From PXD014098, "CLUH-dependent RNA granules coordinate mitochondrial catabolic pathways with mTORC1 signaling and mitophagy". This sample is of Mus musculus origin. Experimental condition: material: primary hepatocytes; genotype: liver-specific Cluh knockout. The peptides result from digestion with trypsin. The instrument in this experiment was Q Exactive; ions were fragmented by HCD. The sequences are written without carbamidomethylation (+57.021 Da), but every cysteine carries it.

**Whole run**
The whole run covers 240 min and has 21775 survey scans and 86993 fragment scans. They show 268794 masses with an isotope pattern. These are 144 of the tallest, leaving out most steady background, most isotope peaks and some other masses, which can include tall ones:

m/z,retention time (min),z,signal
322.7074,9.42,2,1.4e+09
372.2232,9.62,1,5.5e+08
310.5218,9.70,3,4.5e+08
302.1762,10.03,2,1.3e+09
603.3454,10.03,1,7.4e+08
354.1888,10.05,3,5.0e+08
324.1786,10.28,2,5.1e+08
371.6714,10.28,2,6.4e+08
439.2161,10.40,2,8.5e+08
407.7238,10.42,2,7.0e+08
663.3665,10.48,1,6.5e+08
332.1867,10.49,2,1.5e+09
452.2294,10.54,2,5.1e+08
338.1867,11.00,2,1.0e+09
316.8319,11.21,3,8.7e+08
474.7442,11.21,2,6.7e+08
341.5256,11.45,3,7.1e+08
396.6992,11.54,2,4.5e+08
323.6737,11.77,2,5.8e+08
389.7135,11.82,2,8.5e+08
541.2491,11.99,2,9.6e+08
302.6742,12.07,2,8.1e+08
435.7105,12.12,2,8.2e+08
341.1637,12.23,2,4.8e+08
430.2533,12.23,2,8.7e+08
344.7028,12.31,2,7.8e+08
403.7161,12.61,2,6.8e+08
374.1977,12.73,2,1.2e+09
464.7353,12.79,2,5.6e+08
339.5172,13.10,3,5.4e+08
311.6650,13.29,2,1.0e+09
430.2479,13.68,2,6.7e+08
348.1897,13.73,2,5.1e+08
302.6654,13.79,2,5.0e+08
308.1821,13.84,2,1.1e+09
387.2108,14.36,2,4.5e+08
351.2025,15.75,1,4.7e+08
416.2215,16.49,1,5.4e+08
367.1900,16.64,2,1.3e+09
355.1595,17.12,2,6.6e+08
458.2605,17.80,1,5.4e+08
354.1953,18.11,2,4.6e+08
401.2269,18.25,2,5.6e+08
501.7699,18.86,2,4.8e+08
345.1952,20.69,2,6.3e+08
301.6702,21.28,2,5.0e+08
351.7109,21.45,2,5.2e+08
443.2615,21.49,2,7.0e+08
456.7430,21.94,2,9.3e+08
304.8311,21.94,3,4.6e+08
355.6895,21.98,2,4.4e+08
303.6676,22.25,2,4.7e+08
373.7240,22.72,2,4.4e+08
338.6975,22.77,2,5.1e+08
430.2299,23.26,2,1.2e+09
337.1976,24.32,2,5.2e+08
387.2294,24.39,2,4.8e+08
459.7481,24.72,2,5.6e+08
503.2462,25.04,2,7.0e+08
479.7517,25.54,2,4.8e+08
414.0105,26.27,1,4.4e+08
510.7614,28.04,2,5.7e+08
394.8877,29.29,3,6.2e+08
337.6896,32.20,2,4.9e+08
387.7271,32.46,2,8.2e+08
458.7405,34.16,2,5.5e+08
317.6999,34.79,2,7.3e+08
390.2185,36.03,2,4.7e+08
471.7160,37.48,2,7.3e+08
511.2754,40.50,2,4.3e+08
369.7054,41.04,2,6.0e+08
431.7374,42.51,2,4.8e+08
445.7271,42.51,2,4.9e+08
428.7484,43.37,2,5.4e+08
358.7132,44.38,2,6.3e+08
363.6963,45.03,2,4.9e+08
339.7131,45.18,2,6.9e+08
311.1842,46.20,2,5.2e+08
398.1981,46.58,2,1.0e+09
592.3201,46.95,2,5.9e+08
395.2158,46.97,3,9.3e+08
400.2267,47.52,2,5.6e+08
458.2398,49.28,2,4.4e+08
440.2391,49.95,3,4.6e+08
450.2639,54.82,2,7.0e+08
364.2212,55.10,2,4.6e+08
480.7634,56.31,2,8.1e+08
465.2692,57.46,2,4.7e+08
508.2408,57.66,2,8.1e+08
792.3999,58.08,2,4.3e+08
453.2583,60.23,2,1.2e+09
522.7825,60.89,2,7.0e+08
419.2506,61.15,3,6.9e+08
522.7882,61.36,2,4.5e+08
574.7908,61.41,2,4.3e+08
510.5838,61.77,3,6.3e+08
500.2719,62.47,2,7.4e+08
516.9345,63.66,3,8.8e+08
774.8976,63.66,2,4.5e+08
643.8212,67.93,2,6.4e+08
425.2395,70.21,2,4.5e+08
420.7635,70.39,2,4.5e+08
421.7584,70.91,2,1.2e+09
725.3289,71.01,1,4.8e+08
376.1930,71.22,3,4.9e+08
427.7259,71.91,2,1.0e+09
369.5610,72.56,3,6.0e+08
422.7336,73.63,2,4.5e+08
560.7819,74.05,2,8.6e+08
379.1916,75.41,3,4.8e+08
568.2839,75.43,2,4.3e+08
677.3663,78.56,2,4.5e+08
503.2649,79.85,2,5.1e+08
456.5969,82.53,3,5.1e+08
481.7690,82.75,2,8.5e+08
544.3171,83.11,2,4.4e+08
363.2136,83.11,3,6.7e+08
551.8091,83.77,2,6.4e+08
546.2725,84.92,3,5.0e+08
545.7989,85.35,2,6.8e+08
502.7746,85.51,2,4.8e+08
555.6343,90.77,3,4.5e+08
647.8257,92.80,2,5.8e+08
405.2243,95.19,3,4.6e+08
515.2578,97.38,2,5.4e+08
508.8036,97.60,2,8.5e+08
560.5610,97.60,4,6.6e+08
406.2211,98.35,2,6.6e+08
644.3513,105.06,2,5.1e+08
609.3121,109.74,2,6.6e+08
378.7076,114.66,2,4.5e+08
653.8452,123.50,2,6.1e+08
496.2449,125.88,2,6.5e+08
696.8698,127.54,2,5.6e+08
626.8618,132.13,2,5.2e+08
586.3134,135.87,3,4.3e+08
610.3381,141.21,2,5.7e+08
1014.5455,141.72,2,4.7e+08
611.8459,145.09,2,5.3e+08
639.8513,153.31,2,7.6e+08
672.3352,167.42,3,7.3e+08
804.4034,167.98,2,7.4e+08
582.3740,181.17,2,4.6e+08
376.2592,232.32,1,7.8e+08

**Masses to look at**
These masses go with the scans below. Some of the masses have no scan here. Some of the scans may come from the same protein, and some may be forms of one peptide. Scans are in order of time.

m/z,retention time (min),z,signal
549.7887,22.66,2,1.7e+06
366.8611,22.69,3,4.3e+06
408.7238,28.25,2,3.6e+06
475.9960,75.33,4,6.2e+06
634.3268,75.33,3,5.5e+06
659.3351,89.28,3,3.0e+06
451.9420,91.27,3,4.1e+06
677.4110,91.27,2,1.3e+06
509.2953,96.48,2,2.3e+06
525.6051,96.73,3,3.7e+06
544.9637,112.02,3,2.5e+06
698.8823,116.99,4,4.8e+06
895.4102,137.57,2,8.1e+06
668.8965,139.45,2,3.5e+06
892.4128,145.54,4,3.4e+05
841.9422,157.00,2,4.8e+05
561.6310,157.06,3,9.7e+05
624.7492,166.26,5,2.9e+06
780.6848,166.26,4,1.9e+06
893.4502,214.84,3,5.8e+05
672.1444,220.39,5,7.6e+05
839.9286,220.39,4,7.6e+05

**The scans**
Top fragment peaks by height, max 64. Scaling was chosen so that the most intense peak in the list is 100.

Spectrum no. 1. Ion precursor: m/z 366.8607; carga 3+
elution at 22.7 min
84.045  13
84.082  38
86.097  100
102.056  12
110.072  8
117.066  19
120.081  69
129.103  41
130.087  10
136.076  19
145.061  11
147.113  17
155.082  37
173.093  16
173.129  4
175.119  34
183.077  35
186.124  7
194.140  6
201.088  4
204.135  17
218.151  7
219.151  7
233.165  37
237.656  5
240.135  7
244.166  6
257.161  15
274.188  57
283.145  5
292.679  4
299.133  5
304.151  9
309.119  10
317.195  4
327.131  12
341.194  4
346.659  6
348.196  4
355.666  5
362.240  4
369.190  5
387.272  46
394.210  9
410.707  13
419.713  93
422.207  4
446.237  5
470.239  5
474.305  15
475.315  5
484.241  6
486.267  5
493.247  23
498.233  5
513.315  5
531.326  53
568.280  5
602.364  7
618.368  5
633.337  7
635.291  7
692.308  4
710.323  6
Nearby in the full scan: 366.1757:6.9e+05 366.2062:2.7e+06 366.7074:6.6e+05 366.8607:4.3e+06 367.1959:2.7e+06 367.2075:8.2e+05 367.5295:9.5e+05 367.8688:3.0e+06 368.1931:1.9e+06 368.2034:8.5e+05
Peaks accounted for:
m/z 86.097: immonium L/I
m/z 419.713: y7++
m/z 120.081: immonium F
m/z 129.103: y1-H2O+
m/z 84.082: immonium K-NH3
m/z 233.165: a2+
m/z 493.247: y8++
m/z 204.135: y2+
m/z 147.113: y1+
m/z 410.707: y7-H2O++
m/z 84.045: immonium E-H2O
m/z 102.056: immonium E
m/z 130.087: y1-NH3+
m/z 110.072: immonium H
m/z 635.291: internal-PRDEH
m/z 186.124: y2-H2O+
m/z 484.241: y8-H2O++
m/z 498.233: internal-PRDE
m/z 369.190: internal-PRD
m/z 470.239: y4+
m/z 341.194: y3+
m/z 692.308: internal-PRDEHG
Candidate peptides: {"LFPRDEHGK": 0.99}
From: 3-alpha-hydroxysteroid dehydrogenase type 1 (Akr1c14, Q91WT7)

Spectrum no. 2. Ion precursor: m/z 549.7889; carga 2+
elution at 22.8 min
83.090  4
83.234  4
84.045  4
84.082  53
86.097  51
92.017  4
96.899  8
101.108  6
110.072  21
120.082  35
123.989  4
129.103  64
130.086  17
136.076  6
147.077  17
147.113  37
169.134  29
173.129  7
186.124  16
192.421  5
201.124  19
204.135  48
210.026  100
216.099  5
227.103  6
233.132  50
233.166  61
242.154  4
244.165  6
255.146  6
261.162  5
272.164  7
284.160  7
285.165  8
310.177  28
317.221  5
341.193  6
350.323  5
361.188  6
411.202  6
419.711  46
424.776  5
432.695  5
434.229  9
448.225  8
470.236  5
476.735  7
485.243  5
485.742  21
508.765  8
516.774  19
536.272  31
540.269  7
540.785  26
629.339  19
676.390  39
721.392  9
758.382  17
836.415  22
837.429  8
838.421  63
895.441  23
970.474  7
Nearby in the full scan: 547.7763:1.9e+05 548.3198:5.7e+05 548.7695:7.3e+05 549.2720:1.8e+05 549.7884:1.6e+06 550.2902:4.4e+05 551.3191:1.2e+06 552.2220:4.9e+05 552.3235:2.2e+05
The same neutral mass as scan 1, at another charge and at about the same time. Recurring here: scan 1's y1+, y2+, y3+, y4+ and y7++.
Peaks accounted for:
m/z 129.103: y1-H2O+
m/z 838.421: y7+
m/z 233.166: a2+
m/z 84.082: immonium K-NH3
m/z 86.097: immonium L/I
m/z 204.135: y2+
m/z 419.711: y7++
m/z 147.113: y1+
m/z 120.082: immonium F
m/z 540.785: precursor-H2O++
m/z 895.441: b7+
m/z 110.072: immonium H
m/z 629.339: b5+
m/z 758.382: b6+
m/z 130.086: y1-NH3+
m/z 186.124: y2-H2O+
m/z 448.225: b7++
m/z 476.735: b8++
m/z 341.193: y3+
m/z 411.202: y7-NH3++
m/z 101.108: immonium K
m/z 470.236: y4+
m/z 261.162: b2+
m/z 84.045: immonium E-H2O
Candidate peptides: {"LFPRDEHGK": 0.99}
From: 3-alpha-hydroxysteroid dehydrogenase type 1 (Akr1c14, Q91WT7)

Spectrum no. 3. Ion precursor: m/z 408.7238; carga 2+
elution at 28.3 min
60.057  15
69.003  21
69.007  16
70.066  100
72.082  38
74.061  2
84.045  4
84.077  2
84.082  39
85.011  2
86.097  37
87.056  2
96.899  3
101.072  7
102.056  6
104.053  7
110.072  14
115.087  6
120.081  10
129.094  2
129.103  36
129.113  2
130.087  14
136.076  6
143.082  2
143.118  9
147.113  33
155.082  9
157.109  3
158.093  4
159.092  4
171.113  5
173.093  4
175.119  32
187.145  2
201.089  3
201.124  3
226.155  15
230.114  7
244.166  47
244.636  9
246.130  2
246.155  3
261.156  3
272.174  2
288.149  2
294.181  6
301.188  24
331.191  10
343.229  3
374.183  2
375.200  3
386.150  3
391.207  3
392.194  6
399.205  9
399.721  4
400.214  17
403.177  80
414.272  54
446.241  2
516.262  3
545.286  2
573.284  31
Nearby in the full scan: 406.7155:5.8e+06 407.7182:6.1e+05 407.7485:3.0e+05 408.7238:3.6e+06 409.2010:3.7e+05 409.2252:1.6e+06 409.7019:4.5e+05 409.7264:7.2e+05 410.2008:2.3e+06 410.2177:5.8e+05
Peaks accounted for:
m/z 70.066: immonium P
m/z 403.177: b3+
m/z 414.272: y4+
m/z 244.166: y2+
m/z 84.082: immonium K-NH3
m/z 86.097: immonium L/I
m/z 129.103: y1-H2O+
m/z 147.113: y1+
m/z 573.284: b5+
m/z 301.188: y3+
m/z 400.214: precursor-NH3++
m/z 226.155: y2-H2O+
m/z 130.087: y1-NH3+
m/z 143.118: internal-IG-CO
m/z 155.082: internal-GP
m/z 104.053: immonium M
m/z 171.113: internal-IG
m/z 399.721: precursor-H2O++
m/z 516.262: b4+
m/z 386.150: b3-NH3+
m/z 129.113: a1+
m/z 545.286: a5+
m/z 288.149: b2+
Candidate peptides: {"RMDIGPK": 0.99}
From: Integrin alpha-1 (Itga1, Q3V3R4)

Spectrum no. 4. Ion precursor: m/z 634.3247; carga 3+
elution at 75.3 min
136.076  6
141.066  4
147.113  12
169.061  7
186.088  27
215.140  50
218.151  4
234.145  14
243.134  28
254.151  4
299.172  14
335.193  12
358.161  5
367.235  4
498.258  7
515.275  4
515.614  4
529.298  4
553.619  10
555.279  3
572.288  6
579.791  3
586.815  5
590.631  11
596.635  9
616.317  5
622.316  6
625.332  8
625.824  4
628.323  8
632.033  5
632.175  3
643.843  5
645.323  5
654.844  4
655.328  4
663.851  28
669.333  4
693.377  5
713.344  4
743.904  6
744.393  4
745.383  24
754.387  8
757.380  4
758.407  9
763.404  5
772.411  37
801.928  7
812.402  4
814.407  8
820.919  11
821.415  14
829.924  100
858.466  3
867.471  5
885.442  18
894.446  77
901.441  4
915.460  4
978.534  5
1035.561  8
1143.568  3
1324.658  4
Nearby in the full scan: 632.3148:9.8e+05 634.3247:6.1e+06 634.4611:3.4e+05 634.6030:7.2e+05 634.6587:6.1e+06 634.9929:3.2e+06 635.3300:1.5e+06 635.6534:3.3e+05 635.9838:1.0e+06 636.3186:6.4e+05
Peaks accounted for:
m/z 829.924: y14++
m/z 894.446: y15++
m/z 215.140: a2+
m/z 772.411: y13++
m/z 243.134: b2+
m/z 885.442: y15-H2O++
m/z 234.145: y2+
m/z 821.415: y14-NH3++
m/z 335.193: y3+
m/z 147.113: y1+
m/z 820.919: y14-H2O++
m/z 553.619: y14+++
m/z 596.635: y15+++
m/z 758.407: y6+
m/z 628.323: precursor-H2O+++
m/z 498.258: y4+
m/z 136.076: immonium Y
m/z 572.288: b10++
m/z 743.904: y12++
m/z 763.404: y13-H2O++
m/z 643.843: y10++
m/z 645.323: y5+
m/z 693.377: y11++
m/z 358.161: b3+
m/z 515.614: y13+++ 13C
m/z 515.275: y13+++
m/z 1143.568: b10+
m/z 579.791: y9++
Candidate peptides: {"IEDGTVKREDIFYTSK": 0.99}
From: 3-alpha-hydroxysteroid dehydrogenase type 1 (Akr1c14, Q91WT7)
Probable second peptide in the scan: ANIIYPGHGPVIHNAEAK (3+, m/z 634.34): b2+ 186.088, y2+ 218.151, b3+ 299.172, y6+ 669.333, y9+ 978.534, y10+ 1035.561

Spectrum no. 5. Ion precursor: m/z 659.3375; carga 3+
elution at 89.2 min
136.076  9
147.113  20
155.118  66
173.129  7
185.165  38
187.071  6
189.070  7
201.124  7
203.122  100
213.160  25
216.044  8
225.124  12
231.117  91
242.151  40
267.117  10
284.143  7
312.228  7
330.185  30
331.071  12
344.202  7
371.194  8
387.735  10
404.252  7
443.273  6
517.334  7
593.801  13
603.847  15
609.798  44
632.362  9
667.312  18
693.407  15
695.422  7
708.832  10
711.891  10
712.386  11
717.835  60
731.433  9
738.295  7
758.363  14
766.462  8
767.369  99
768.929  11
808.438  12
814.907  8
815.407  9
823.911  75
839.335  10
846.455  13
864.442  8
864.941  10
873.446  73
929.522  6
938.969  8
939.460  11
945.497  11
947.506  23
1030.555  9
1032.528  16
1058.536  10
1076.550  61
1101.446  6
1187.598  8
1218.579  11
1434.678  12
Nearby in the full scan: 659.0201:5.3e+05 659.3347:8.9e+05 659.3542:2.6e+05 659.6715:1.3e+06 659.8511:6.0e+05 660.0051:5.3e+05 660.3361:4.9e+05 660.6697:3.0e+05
Peaks accounted for:
m/z 203.122: a2+
m/z 767.369: y13++
m/z 231.117: b2+
m/z 823.911: y14++
m/z 873.446: y15++
m/z 717.835: y12++
m/z 609.798: y10++
m/z 185.165: internal-VI-CO
m/z 330.185: b3+
m/z 213.160: internal-VI
m/z 147.113: y1+
m/z 667.312: y11++
m/z 1032.528: y8+
m/z 693.407: y5+
m/z 758.363: y13-H2O++
m/z 1434.678: y12+
m/z 808.438: y6+
m/z 945.497: y7+
m/z 1218.579: y10+
m/z 708.832: y12-H2O++
m/z 864.941: y15-NH3++
m/z 136.076: immonium Y
m/z 815.407: y14-NH3++
m/z 864.442: y15-H2O++
m/z 938.969: y16++
m/z 814.907: y14-H2O++
m/z 344.202: internal-MVI
m/z 201.124: internal-VT
m/z 173.129: internal-VT-CO
m/z 312.228: internal-VIV
m/z 443.273: b4+
m/z 187.071: internal-GE
Candidate peptides: {"VMVIVTDGESHDNYRLK": 0.99}
From: Integrin alpha-1 (Itga1, Q3V3R4)

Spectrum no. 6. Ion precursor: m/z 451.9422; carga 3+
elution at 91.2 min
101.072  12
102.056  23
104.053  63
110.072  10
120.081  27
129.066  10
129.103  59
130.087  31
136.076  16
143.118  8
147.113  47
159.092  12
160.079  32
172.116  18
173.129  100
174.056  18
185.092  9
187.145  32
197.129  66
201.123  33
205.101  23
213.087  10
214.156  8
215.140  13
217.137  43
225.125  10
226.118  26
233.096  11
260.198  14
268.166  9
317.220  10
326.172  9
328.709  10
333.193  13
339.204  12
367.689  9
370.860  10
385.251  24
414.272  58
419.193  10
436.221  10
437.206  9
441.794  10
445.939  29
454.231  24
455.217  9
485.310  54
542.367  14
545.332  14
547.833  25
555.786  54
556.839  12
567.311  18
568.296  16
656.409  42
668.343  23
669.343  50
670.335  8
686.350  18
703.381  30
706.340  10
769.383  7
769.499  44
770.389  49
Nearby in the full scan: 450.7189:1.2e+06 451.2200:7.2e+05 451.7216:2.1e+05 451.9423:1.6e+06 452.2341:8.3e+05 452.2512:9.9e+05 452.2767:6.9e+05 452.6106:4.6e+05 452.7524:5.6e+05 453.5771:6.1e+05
Peaks accounted for:
m/z 129.103: y1-H2O+
m/z 414.272: y4+
m/z 147.113: y1+
m/z 769.499: y7+
m/z 656.409: y6+
m/z 130.087: y1-NH3+
m/z 445.939: precursor-H2O+++
m/z 547.833: y10-H2O++
m/z 454.231: b4-H2O+
m/z 385.251: y7++
m/z 102.056: immonium E
m/z 567.311: b5-H2O+
m/z 568.296: b5-NH3+
m/z 542.367: y5+
m/z 260.198: y2+
m/z 556.839: y10++
m/z 101.072: a1+
m/z 225.125: b2-NH3+
m/z 328.709: y6++
m/z 441.794: y8++
m/z 317.220: y3+
m/z 455.217: b4-NH3+
m/z 268.166: internal-PGL
m/z 214.156: a2+
Candidate peptides: {"QLETILNKPGLK": 0.99}
From: 3-alpha-hydroxysteroid dehydrogenase type 1 (Akr1c14, Q91WT7)

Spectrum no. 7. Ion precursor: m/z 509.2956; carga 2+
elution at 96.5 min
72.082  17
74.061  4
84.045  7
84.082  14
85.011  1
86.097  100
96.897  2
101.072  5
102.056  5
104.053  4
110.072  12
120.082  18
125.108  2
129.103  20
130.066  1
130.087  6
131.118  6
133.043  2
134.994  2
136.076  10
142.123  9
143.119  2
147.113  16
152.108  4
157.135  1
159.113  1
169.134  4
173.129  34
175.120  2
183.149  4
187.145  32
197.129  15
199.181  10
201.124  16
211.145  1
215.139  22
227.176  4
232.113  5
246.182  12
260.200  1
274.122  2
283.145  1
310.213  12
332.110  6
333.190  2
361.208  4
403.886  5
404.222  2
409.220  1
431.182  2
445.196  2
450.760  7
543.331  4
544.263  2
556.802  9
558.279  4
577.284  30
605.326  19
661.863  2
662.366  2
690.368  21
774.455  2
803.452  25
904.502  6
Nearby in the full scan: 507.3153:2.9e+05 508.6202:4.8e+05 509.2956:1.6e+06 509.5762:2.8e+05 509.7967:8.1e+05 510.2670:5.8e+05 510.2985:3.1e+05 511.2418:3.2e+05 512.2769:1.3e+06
Peaks accounted for:
m/z 86.097: immonium L/I
m/z 173.129: internal-IS-CO
m/z 187.145: a2+
m/z 577.284: y5+
m/z 803.452: y7+
m/z 215.139: b2+
m/z 690.368: y6+
m/z 129.103: y1-H2O+
m/z 72.082: immonium V
m/z 147.113: y1+
m/z 201.124: internal-IS
m/z 197.129: b2-H2O+
m/z 84.082: immonium K-NH3
m/z 310.213: b3-H2O+
m/z 246.182: y2+
m/z 199.181: internal-LI-CO
m/z 84.045: immonium E-H2O
m/z 130.087: y1-NH3+
m/z 332.110: internal-SED
m/z 904.502: y8+
m/z 102.056: immonium E
m/z 74.061: immonium T
m/z 227.176: internal-LI
m/z 361.208: y3+
m/z 445.196: internal-ISED
Candidate peptides: {"LTLISEDVK": 0.99}
From: Tyrosine-protein phosphatase non-receptor type 1 (Ptpn1, P35821)

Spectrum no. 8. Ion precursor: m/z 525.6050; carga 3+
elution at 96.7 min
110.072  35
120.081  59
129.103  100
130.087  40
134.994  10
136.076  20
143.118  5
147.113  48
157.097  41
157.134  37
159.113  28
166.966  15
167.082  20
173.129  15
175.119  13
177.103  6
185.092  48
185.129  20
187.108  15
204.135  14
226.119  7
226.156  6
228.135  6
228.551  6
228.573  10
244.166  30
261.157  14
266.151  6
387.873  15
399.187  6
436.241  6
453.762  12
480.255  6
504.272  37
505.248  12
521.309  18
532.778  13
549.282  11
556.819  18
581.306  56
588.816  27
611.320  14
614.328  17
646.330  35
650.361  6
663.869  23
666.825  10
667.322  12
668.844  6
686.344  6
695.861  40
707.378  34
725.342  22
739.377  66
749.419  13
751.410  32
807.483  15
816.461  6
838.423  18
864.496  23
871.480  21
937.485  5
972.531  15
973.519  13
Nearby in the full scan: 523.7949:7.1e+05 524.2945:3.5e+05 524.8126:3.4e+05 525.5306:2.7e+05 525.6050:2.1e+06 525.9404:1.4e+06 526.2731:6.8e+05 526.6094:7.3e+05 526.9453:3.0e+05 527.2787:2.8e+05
Peaks accounted for: none
Candidate peptides: none found

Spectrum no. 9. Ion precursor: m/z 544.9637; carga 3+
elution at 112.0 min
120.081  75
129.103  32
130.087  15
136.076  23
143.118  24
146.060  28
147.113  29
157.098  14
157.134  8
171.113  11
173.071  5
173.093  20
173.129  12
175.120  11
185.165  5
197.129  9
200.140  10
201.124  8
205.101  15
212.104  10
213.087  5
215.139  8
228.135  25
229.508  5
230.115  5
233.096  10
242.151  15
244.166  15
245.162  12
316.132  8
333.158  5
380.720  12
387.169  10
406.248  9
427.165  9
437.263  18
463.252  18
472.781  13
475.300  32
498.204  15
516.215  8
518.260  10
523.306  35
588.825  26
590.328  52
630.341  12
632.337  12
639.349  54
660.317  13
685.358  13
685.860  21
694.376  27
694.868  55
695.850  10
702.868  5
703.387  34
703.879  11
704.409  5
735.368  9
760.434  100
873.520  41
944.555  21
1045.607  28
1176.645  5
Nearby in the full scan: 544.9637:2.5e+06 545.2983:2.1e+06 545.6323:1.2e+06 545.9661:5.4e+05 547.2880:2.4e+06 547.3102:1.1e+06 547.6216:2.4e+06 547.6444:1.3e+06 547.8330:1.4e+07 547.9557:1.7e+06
Peaks accounted for:
m/z 760.434: y7+
m/z 694.868: y13-NH3++
m/z 639.349: y12++
m/z 590.328: y5+
m/z 873.520: y8+
m/z 523.306: y10++
m/z 475.300: y4+
m/z 129.103: y1-H2O+
m/z 147.113: y1+
m/z 1045.607: y10+
m/z 694.376: y13-H2O++
m/z 588.825: y11++
m/z 228.135: b3+
m/z 143.118: internal-GL-CO
m/z 944.555: y9+
m/z 173.093: internal-TA
m/z 437.263: y8++
m/z 205.101: internal-TM-CO
m/z 242.151: internal-LQ
m/z 130.087: y1-NH3+
m/z 472.781: y9++
m/z 630.341: y12-H2O++
m/z 380.720: y7++
m/z 171.113: internal-GL
m/z 212.104: internal-QT-H2O
m/z 233.096: internal-TM
m/z 200.140: a3+
m/z 230.115: internal-QT
m/z 1176.645: y11+
Candidate peptides: {"GGLQTMTALGIDTARK": 0.99}
From: Integrin alpha-1 (Itga1, Q3V3R4)

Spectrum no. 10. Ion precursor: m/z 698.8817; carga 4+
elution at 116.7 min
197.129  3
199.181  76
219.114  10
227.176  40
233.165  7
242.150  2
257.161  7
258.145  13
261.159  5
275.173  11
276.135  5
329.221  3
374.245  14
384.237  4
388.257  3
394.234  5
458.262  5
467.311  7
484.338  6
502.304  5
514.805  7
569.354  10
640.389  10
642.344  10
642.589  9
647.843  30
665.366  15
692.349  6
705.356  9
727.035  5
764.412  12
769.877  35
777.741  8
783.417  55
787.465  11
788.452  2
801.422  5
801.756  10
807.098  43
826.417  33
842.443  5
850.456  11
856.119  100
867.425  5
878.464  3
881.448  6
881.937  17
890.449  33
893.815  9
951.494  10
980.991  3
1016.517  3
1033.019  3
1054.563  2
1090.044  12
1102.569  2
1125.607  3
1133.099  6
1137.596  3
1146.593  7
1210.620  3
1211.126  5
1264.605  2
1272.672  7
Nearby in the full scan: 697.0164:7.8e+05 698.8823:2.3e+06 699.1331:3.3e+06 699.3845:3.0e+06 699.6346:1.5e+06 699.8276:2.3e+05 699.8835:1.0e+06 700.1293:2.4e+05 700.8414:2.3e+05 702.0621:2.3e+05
Peaks accounted for: none
Candidate peptides: unidentified

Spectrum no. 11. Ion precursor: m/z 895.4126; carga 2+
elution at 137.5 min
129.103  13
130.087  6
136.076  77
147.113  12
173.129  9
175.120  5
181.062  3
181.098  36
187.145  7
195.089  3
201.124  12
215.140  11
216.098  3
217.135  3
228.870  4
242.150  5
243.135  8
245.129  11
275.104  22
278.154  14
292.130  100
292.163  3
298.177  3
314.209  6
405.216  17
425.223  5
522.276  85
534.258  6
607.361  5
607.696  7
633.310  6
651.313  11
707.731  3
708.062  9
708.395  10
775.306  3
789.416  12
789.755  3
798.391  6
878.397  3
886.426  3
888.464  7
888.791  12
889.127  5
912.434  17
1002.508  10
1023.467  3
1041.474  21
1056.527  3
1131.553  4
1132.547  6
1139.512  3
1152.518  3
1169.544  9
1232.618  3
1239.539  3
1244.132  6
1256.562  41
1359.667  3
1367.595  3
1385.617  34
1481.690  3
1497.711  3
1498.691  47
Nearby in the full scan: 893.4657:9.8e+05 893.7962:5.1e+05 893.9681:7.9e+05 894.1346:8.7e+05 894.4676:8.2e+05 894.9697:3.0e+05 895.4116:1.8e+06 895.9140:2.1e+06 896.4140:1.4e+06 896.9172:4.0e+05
Peaks accounted for: none
Candidate peptides: unidentified

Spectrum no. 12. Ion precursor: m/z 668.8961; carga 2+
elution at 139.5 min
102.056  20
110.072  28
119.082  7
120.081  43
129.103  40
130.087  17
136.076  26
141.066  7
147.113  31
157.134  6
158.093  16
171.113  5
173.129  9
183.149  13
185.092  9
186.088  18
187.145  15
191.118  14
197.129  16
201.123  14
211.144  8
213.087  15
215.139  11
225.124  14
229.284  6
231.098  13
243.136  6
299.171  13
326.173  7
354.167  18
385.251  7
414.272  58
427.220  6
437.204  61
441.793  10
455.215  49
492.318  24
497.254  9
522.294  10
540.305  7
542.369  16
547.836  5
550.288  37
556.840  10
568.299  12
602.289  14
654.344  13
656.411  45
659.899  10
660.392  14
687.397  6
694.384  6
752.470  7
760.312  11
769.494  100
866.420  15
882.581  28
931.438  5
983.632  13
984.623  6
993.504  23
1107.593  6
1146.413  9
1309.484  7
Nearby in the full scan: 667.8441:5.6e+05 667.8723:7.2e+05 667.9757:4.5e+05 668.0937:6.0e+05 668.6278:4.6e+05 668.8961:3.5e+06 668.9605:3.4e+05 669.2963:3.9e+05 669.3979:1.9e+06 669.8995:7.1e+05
Compared with scan 6, this peptide measures about 17.03 Da lighter. The peaks in common include scan 6's y1+, y4+, y5+, y6+, y7+, y7++, y8++ and y10++.
Peaks accounted for:
m/z 769.494: y7+
m/z 437.204: b4-H2O+
m/z 414.272: y4+
m/z 455.215: b4+
m/z 656.411: y6+
m/z 129.103: y1-H2O+
m/z 550.288: b5-H2O+
m/z 147.113: y1+
m/z 882.581: y8+
m/z 492.318: y9++
m/z 102.056: immonium E
m/z 354.167: b3+
m/z 130.087: y1-NH3+
m/z 197.129: a2+
m/z 542.369: y5+
m/z 187.145: internal-TI-CO
m/z 213.087: internal-ET-H2O
m/z 225.124: b2+
m/z 231.098: internal-ET
m/z 983.632: y9+
m/z 568.299: b5+
m/z 215.139: internal-TI
m/z 556.840: y10++
m/z 441.793: y8++
m/z 326.173: a3+
m/z 385.251: y7++
m/z 752.470: y7-NH3+
m/z 540.305: a5+
m/z 427.220: a4+
m/z 243.136: internal-LE
m/z 547.836: y10-H2O++
m/z 171.113: internal-GL
Candidate peptides: {"(pyro)-QLETILNKPGLK": 0.99}
From: 3-alpha-hydroxysteroid dehydrogenase type 1 (Akr1c14, Q91WT7)

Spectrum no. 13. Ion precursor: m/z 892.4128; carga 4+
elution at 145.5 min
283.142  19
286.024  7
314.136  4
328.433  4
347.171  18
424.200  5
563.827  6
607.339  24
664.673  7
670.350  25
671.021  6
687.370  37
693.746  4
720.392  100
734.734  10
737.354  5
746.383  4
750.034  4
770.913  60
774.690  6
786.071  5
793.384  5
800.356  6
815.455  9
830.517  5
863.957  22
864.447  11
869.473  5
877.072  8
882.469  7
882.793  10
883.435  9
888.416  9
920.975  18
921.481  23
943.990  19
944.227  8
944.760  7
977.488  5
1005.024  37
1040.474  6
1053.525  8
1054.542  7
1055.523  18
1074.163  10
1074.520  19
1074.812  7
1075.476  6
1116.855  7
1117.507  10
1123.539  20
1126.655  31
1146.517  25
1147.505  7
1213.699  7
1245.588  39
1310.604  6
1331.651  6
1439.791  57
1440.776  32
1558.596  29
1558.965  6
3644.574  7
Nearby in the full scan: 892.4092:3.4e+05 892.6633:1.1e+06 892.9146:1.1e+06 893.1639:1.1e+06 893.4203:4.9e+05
Peaks accounted for: none
Candidate peptides: no peptide assigned

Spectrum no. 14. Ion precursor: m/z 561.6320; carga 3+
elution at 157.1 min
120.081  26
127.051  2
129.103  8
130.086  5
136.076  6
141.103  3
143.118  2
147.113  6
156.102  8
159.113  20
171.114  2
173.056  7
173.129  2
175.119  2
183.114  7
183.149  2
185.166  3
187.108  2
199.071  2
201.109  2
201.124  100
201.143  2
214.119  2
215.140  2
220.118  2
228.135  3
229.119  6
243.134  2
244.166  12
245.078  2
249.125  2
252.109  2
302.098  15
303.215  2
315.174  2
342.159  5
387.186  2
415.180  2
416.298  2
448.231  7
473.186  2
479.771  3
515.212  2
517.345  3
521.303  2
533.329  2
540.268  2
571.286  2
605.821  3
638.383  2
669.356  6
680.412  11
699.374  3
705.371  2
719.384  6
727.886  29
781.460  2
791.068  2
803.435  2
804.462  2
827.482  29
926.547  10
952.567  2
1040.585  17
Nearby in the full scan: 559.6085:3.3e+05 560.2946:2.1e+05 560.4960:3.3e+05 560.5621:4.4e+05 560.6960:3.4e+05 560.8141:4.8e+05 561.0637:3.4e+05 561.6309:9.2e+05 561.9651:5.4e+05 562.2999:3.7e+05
Peaks accounted for:
m/z 201.124: a2+
m/z 827.482: y6+
m/z 727.886: y12++
m/z 120.081: immonium F
m/z 1040.585: y8+
m/z 302.098: internal-GDE
m/z 680.412: y5+
m/z 926.547: y7+
m/z 129.103: y1-H2O+
m/z 173.056: internal-GD
m/z 147.113: y1+
m/z 229.119: b2+
m/z 136.076: immonium Y
m/z 130.086: y1-NH3+
m/z 228.135: internal-IN
m/z 517.345: y4+
m/z 699.374: y11++
m/z 415.180: internal-IGDE
m/z 214.119: internal-NV
m/z 303.215: y2+
m/z 245.078: internal-DE
m/z 171.114: internal-IG
m/z 215.140: internal-TI
m/z 243.134: internal-EI
m/z 143.118: internal-IG-CO
m/z 416.298: y3+
Candidate peptides: {"DIGDEINVFYTIRK": 0.99}
From: Integrin alpha-1 (Itga1, Q3V3R4)

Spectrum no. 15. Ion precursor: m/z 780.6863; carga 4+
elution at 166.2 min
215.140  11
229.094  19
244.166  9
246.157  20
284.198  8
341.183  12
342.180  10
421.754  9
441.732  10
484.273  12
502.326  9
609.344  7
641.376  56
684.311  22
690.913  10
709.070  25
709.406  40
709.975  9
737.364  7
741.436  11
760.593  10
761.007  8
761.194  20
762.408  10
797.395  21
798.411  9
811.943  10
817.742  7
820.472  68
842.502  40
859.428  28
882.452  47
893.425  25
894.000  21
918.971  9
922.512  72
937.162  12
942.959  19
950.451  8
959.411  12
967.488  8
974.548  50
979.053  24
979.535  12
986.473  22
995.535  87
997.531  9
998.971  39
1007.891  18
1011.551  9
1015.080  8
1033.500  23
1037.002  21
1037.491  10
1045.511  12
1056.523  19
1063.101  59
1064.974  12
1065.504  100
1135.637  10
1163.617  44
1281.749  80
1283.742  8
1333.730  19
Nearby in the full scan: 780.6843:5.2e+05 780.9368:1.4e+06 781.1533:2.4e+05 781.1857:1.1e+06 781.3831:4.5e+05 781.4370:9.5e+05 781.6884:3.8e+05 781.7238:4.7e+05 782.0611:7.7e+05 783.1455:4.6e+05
Peaks accounted for:
m/z 995.535: b9+
m/z 1281.749: y11+
m/z 922.512: y17++
m/z 820.472: y15++
m/z 1063.101: y20++
m/z 641.376: y11++
m/z 882.452: b8+
m/z 1163.617: b11+
m/z 842.502: y7+
m/z 709.406: y20+++ 13C
m/z 709.070: y20+++
m/z 979.053: y18++
m/z 894.000: y16++
m/z 1333.730: b13+
m/z 341.183: internal-PDK
m/z 741.436: y13++
m/z 1135.637: a11+
m/z 441.732: b8++
m/z 690.913: y12++
m/z 502.326: y4+
m/z 421.754: y7++
Candidate peptides: {"VVLNDGHFIPALGFGTTVPDKVPKDELIK": 0.90}
From: 3-alpha-hydroxysteroid dehydrogenase type 1 (Akr1c14, Q91WT7)

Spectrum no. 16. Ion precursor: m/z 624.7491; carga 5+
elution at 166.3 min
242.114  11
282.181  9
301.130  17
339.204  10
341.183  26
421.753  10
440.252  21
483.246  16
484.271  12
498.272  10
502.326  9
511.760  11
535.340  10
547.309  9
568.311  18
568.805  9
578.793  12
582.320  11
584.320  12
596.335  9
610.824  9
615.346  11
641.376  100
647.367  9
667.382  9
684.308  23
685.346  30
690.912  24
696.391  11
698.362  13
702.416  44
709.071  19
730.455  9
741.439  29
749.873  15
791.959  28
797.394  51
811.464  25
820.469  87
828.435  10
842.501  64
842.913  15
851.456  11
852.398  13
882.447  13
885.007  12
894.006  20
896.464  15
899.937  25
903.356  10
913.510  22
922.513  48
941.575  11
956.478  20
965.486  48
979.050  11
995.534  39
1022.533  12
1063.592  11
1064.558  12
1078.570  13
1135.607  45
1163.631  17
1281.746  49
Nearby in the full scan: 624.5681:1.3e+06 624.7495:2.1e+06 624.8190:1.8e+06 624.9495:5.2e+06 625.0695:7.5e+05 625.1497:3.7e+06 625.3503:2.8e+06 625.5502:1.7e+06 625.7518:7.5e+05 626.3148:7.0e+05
Same neutral mass as scan 15, in a different charge state and at about the same time. The peaks in common include scan 15's y11++, y12++, y13++, y15++, y16++, y17++, y18++ and y20+++.
Peaks accounted for:
m/z 641.376: y11++
m/z 820.469: y15++
m/z 842.501: y7+
m/z 1281.746: y11+
m/z 922.513: y17++
m/z 995.534: b9+
m/z 741.439: y13++
m/z 791.959: y14++
m/z 341.183: internal-PDK
m/z 811.464: y15-H2O++
m/z 690.912: y12++
m/z 913.510: y17-H2O++
m/z 440.252: internal-VPDK
m/z 894.006: y16++
m/z 709.071: y20+++
m/z 1163.631: b11+
m/z 882.447: b8+
m/z 885.007: y16-H2O++
m/z 696.391: internal-PKDELI
m/z 941.575: y8+
m/z 615.346: y17+++
m/z 582.320: b11++
m/z 979.050: y18++
m/z 339.204: internal-PALG
m/z 498.272: b9++
m/z 535.340: y9++
m/z 421.753: y7++
m/z 502.326: y4+
m/z 282.181: internal-IPA
m/z 596.335: y16+++
m/z 547.309: y15+++
Candidate peptides: {"VVLNDGHFIPALGFGTTVPDKVPKDELIK": 0.99}
From: 3-alpha-hydroxysteroid dehydrogenase type 1 (Akr1c14, Q91WT7)

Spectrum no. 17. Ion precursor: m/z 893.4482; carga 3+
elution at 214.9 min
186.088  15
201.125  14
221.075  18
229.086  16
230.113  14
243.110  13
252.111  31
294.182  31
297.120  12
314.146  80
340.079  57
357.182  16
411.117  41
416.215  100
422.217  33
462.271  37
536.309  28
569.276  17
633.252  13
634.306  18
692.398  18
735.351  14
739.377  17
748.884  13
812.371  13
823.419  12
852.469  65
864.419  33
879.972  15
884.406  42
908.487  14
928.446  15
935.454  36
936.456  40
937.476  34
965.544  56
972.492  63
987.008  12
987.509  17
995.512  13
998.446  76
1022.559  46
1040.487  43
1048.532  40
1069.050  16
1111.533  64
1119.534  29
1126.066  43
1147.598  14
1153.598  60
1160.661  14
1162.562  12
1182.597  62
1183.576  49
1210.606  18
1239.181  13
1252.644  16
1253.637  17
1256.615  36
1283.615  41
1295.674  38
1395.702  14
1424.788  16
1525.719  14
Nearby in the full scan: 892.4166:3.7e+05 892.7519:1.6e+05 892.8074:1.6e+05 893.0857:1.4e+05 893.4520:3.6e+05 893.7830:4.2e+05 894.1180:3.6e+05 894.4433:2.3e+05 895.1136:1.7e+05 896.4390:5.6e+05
Peaks accounted for:
m/z 416.215: y4+
m/z 314.146: b3+
m/z 972.492: y9+
m/z 1182.597: y20++
m/z 1126.066: y19++
m/z 1256.615: y11+
m/z 937.476: y16++
m/z 1119.534: y10+
m/z 987.509: y17++ 13C
m/z 879.972: y15++
m/z 186.088: b2+
m/z 908.487: y9-CH4SO+
m/z 823.419: y14++
m/z 987.008: y17++
m/z 297.120: b3-NH3+
Candidate peptides: {"NAQLDYVDLYIIHFPM(ox)ALQPGDK picked at isotope +1": 0.95, "NAQLDYVDLYIIHFP(ox)MALQPGDK picked at isotope +1": 0.05}
From: 3-alpha-hydroxysteroid dehydrogenase type 1 (Akr1c14, Q91WT7)

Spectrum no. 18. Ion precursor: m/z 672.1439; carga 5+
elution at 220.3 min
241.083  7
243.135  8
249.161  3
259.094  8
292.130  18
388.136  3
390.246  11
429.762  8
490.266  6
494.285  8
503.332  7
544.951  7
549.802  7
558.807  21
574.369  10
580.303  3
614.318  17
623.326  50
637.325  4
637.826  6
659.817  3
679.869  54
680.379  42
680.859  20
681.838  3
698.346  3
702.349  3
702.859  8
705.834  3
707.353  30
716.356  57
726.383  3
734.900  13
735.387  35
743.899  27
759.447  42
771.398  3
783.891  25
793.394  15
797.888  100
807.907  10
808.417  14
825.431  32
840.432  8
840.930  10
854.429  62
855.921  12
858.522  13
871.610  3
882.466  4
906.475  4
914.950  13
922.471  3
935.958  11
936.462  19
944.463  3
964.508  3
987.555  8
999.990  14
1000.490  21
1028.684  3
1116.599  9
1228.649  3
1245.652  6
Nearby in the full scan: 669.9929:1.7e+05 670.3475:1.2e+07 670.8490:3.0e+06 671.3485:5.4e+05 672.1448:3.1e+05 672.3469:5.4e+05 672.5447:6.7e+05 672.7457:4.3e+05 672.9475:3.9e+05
Peaks accounted for:
m/z 797.888: b14++
m/z 854.429: b15++
m/z 716.356: b13++
m/z 679.869: y12++
m/z 623.326: y11++
m/z 759.447: y7+
m/z 735.387: y13-NH3++
m/z 825.431: y14++
m/z 707.353: b13-H2O++
m/z 743.899: y13++
m/z 1000.490: b17++ 13C
m/z 558.807: y10++
m/z 936.462: b16++ 13C
m/z 292.130: internal-YQ
m/z 614.318: y11-H2O++
m/z 999.990: b17++
m/z 858.522: y8+
m/z 734.900: y13-H2O++
m/z 390.246: y3+
m/z 935.958: b16++
m/z 574.369: y5+
m/z 1116.599: y10+
m/z 259.094: internal-EE
m/z 429.762: y8++
m/z 987.555: y9+
m/z 243.135: internal-IE
m/z 494.285: y9++
m/z 503.332: y4+
m/z 241.083: internal-EE-H2O
m/z 549.802: y10-H2O++
m/z 1245.652: y11+
m/z 637.325: b11++
m/z 388.136: internal-EEE
Candidate peptides: {"IAIDTGFRHFDSAYLYQIEEEVGQAIRSK": 0.99}
From: 3-alpha-hydroxysteroid dehydrogenase type 1 (Akr1c14, Q91WT7)

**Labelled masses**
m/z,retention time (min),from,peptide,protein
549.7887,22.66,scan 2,LFPRDEHGK,Akr1c14
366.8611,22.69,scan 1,LFPRDEHGK,Akr1c14
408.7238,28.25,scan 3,RMDIGPK,Itga1
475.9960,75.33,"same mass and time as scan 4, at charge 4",IEDGTVKREDIFYTSK,Akr1c14
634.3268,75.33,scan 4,IEDGTVKREDIFYTSK,Akr1c14
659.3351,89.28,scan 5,VMVIVTDGESHDNYRLK,Itga1
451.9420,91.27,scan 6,QLETILNKPGLK,Akr1c14
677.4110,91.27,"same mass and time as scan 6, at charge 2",QLETILNKPGLK,Akr1c14
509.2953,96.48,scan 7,LTLISEDVK,Ptpn1
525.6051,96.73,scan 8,unknown,-
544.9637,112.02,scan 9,GGLQTMTALGIDTARK,Itga1
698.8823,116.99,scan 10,unknown,-
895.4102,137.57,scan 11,unknown,-
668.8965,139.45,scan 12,(pyro)-QLETILNKPGLK,Akr1c14
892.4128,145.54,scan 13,unknown,-
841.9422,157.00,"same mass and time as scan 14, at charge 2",DIGDEINVFYTIRK,Itga1
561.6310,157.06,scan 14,DIGDEINVFYTIRK,Itga1
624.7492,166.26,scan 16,VVLNDGHFIPALGFGTTVPDKVPKDELIK,Akr1c14
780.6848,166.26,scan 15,VVLNDGHFIPALGFGTTVPDKVPKDELIK,Akr1c14
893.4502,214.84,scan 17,NAQLDYVDLYIIHFPM(ox)ALQPGDK picked at isotope +1 (site uncertain),Akr1c14
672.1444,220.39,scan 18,IAIDTGFRHFDSAYLYQIEEEVGQAIRSK,Akr1c14
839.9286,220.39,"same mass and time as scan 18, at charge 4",IAIDTGFRHFDSAYLYQIEEEVGQAIRSK,Akr1c14

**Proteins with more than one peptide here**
- Scans 1, 2, 4, 6, 12, 15, 16, 17 and 18: 6 peptides of 3-alpha-hydroxysteroid dehydrogenase type 1 (Akr1c14, Q91WT7). These scans cover residues 8-36, 40-84, 105-136 and 172-183 of its 323 residues.
- Scans 3, 5, 9 and 14: 4 peptides of Integrin alpha-1 (Itga1, Q3V3R4). These scans cover residues 199-205, 244-259, 275-291 and 977-990 of its 1179 residues.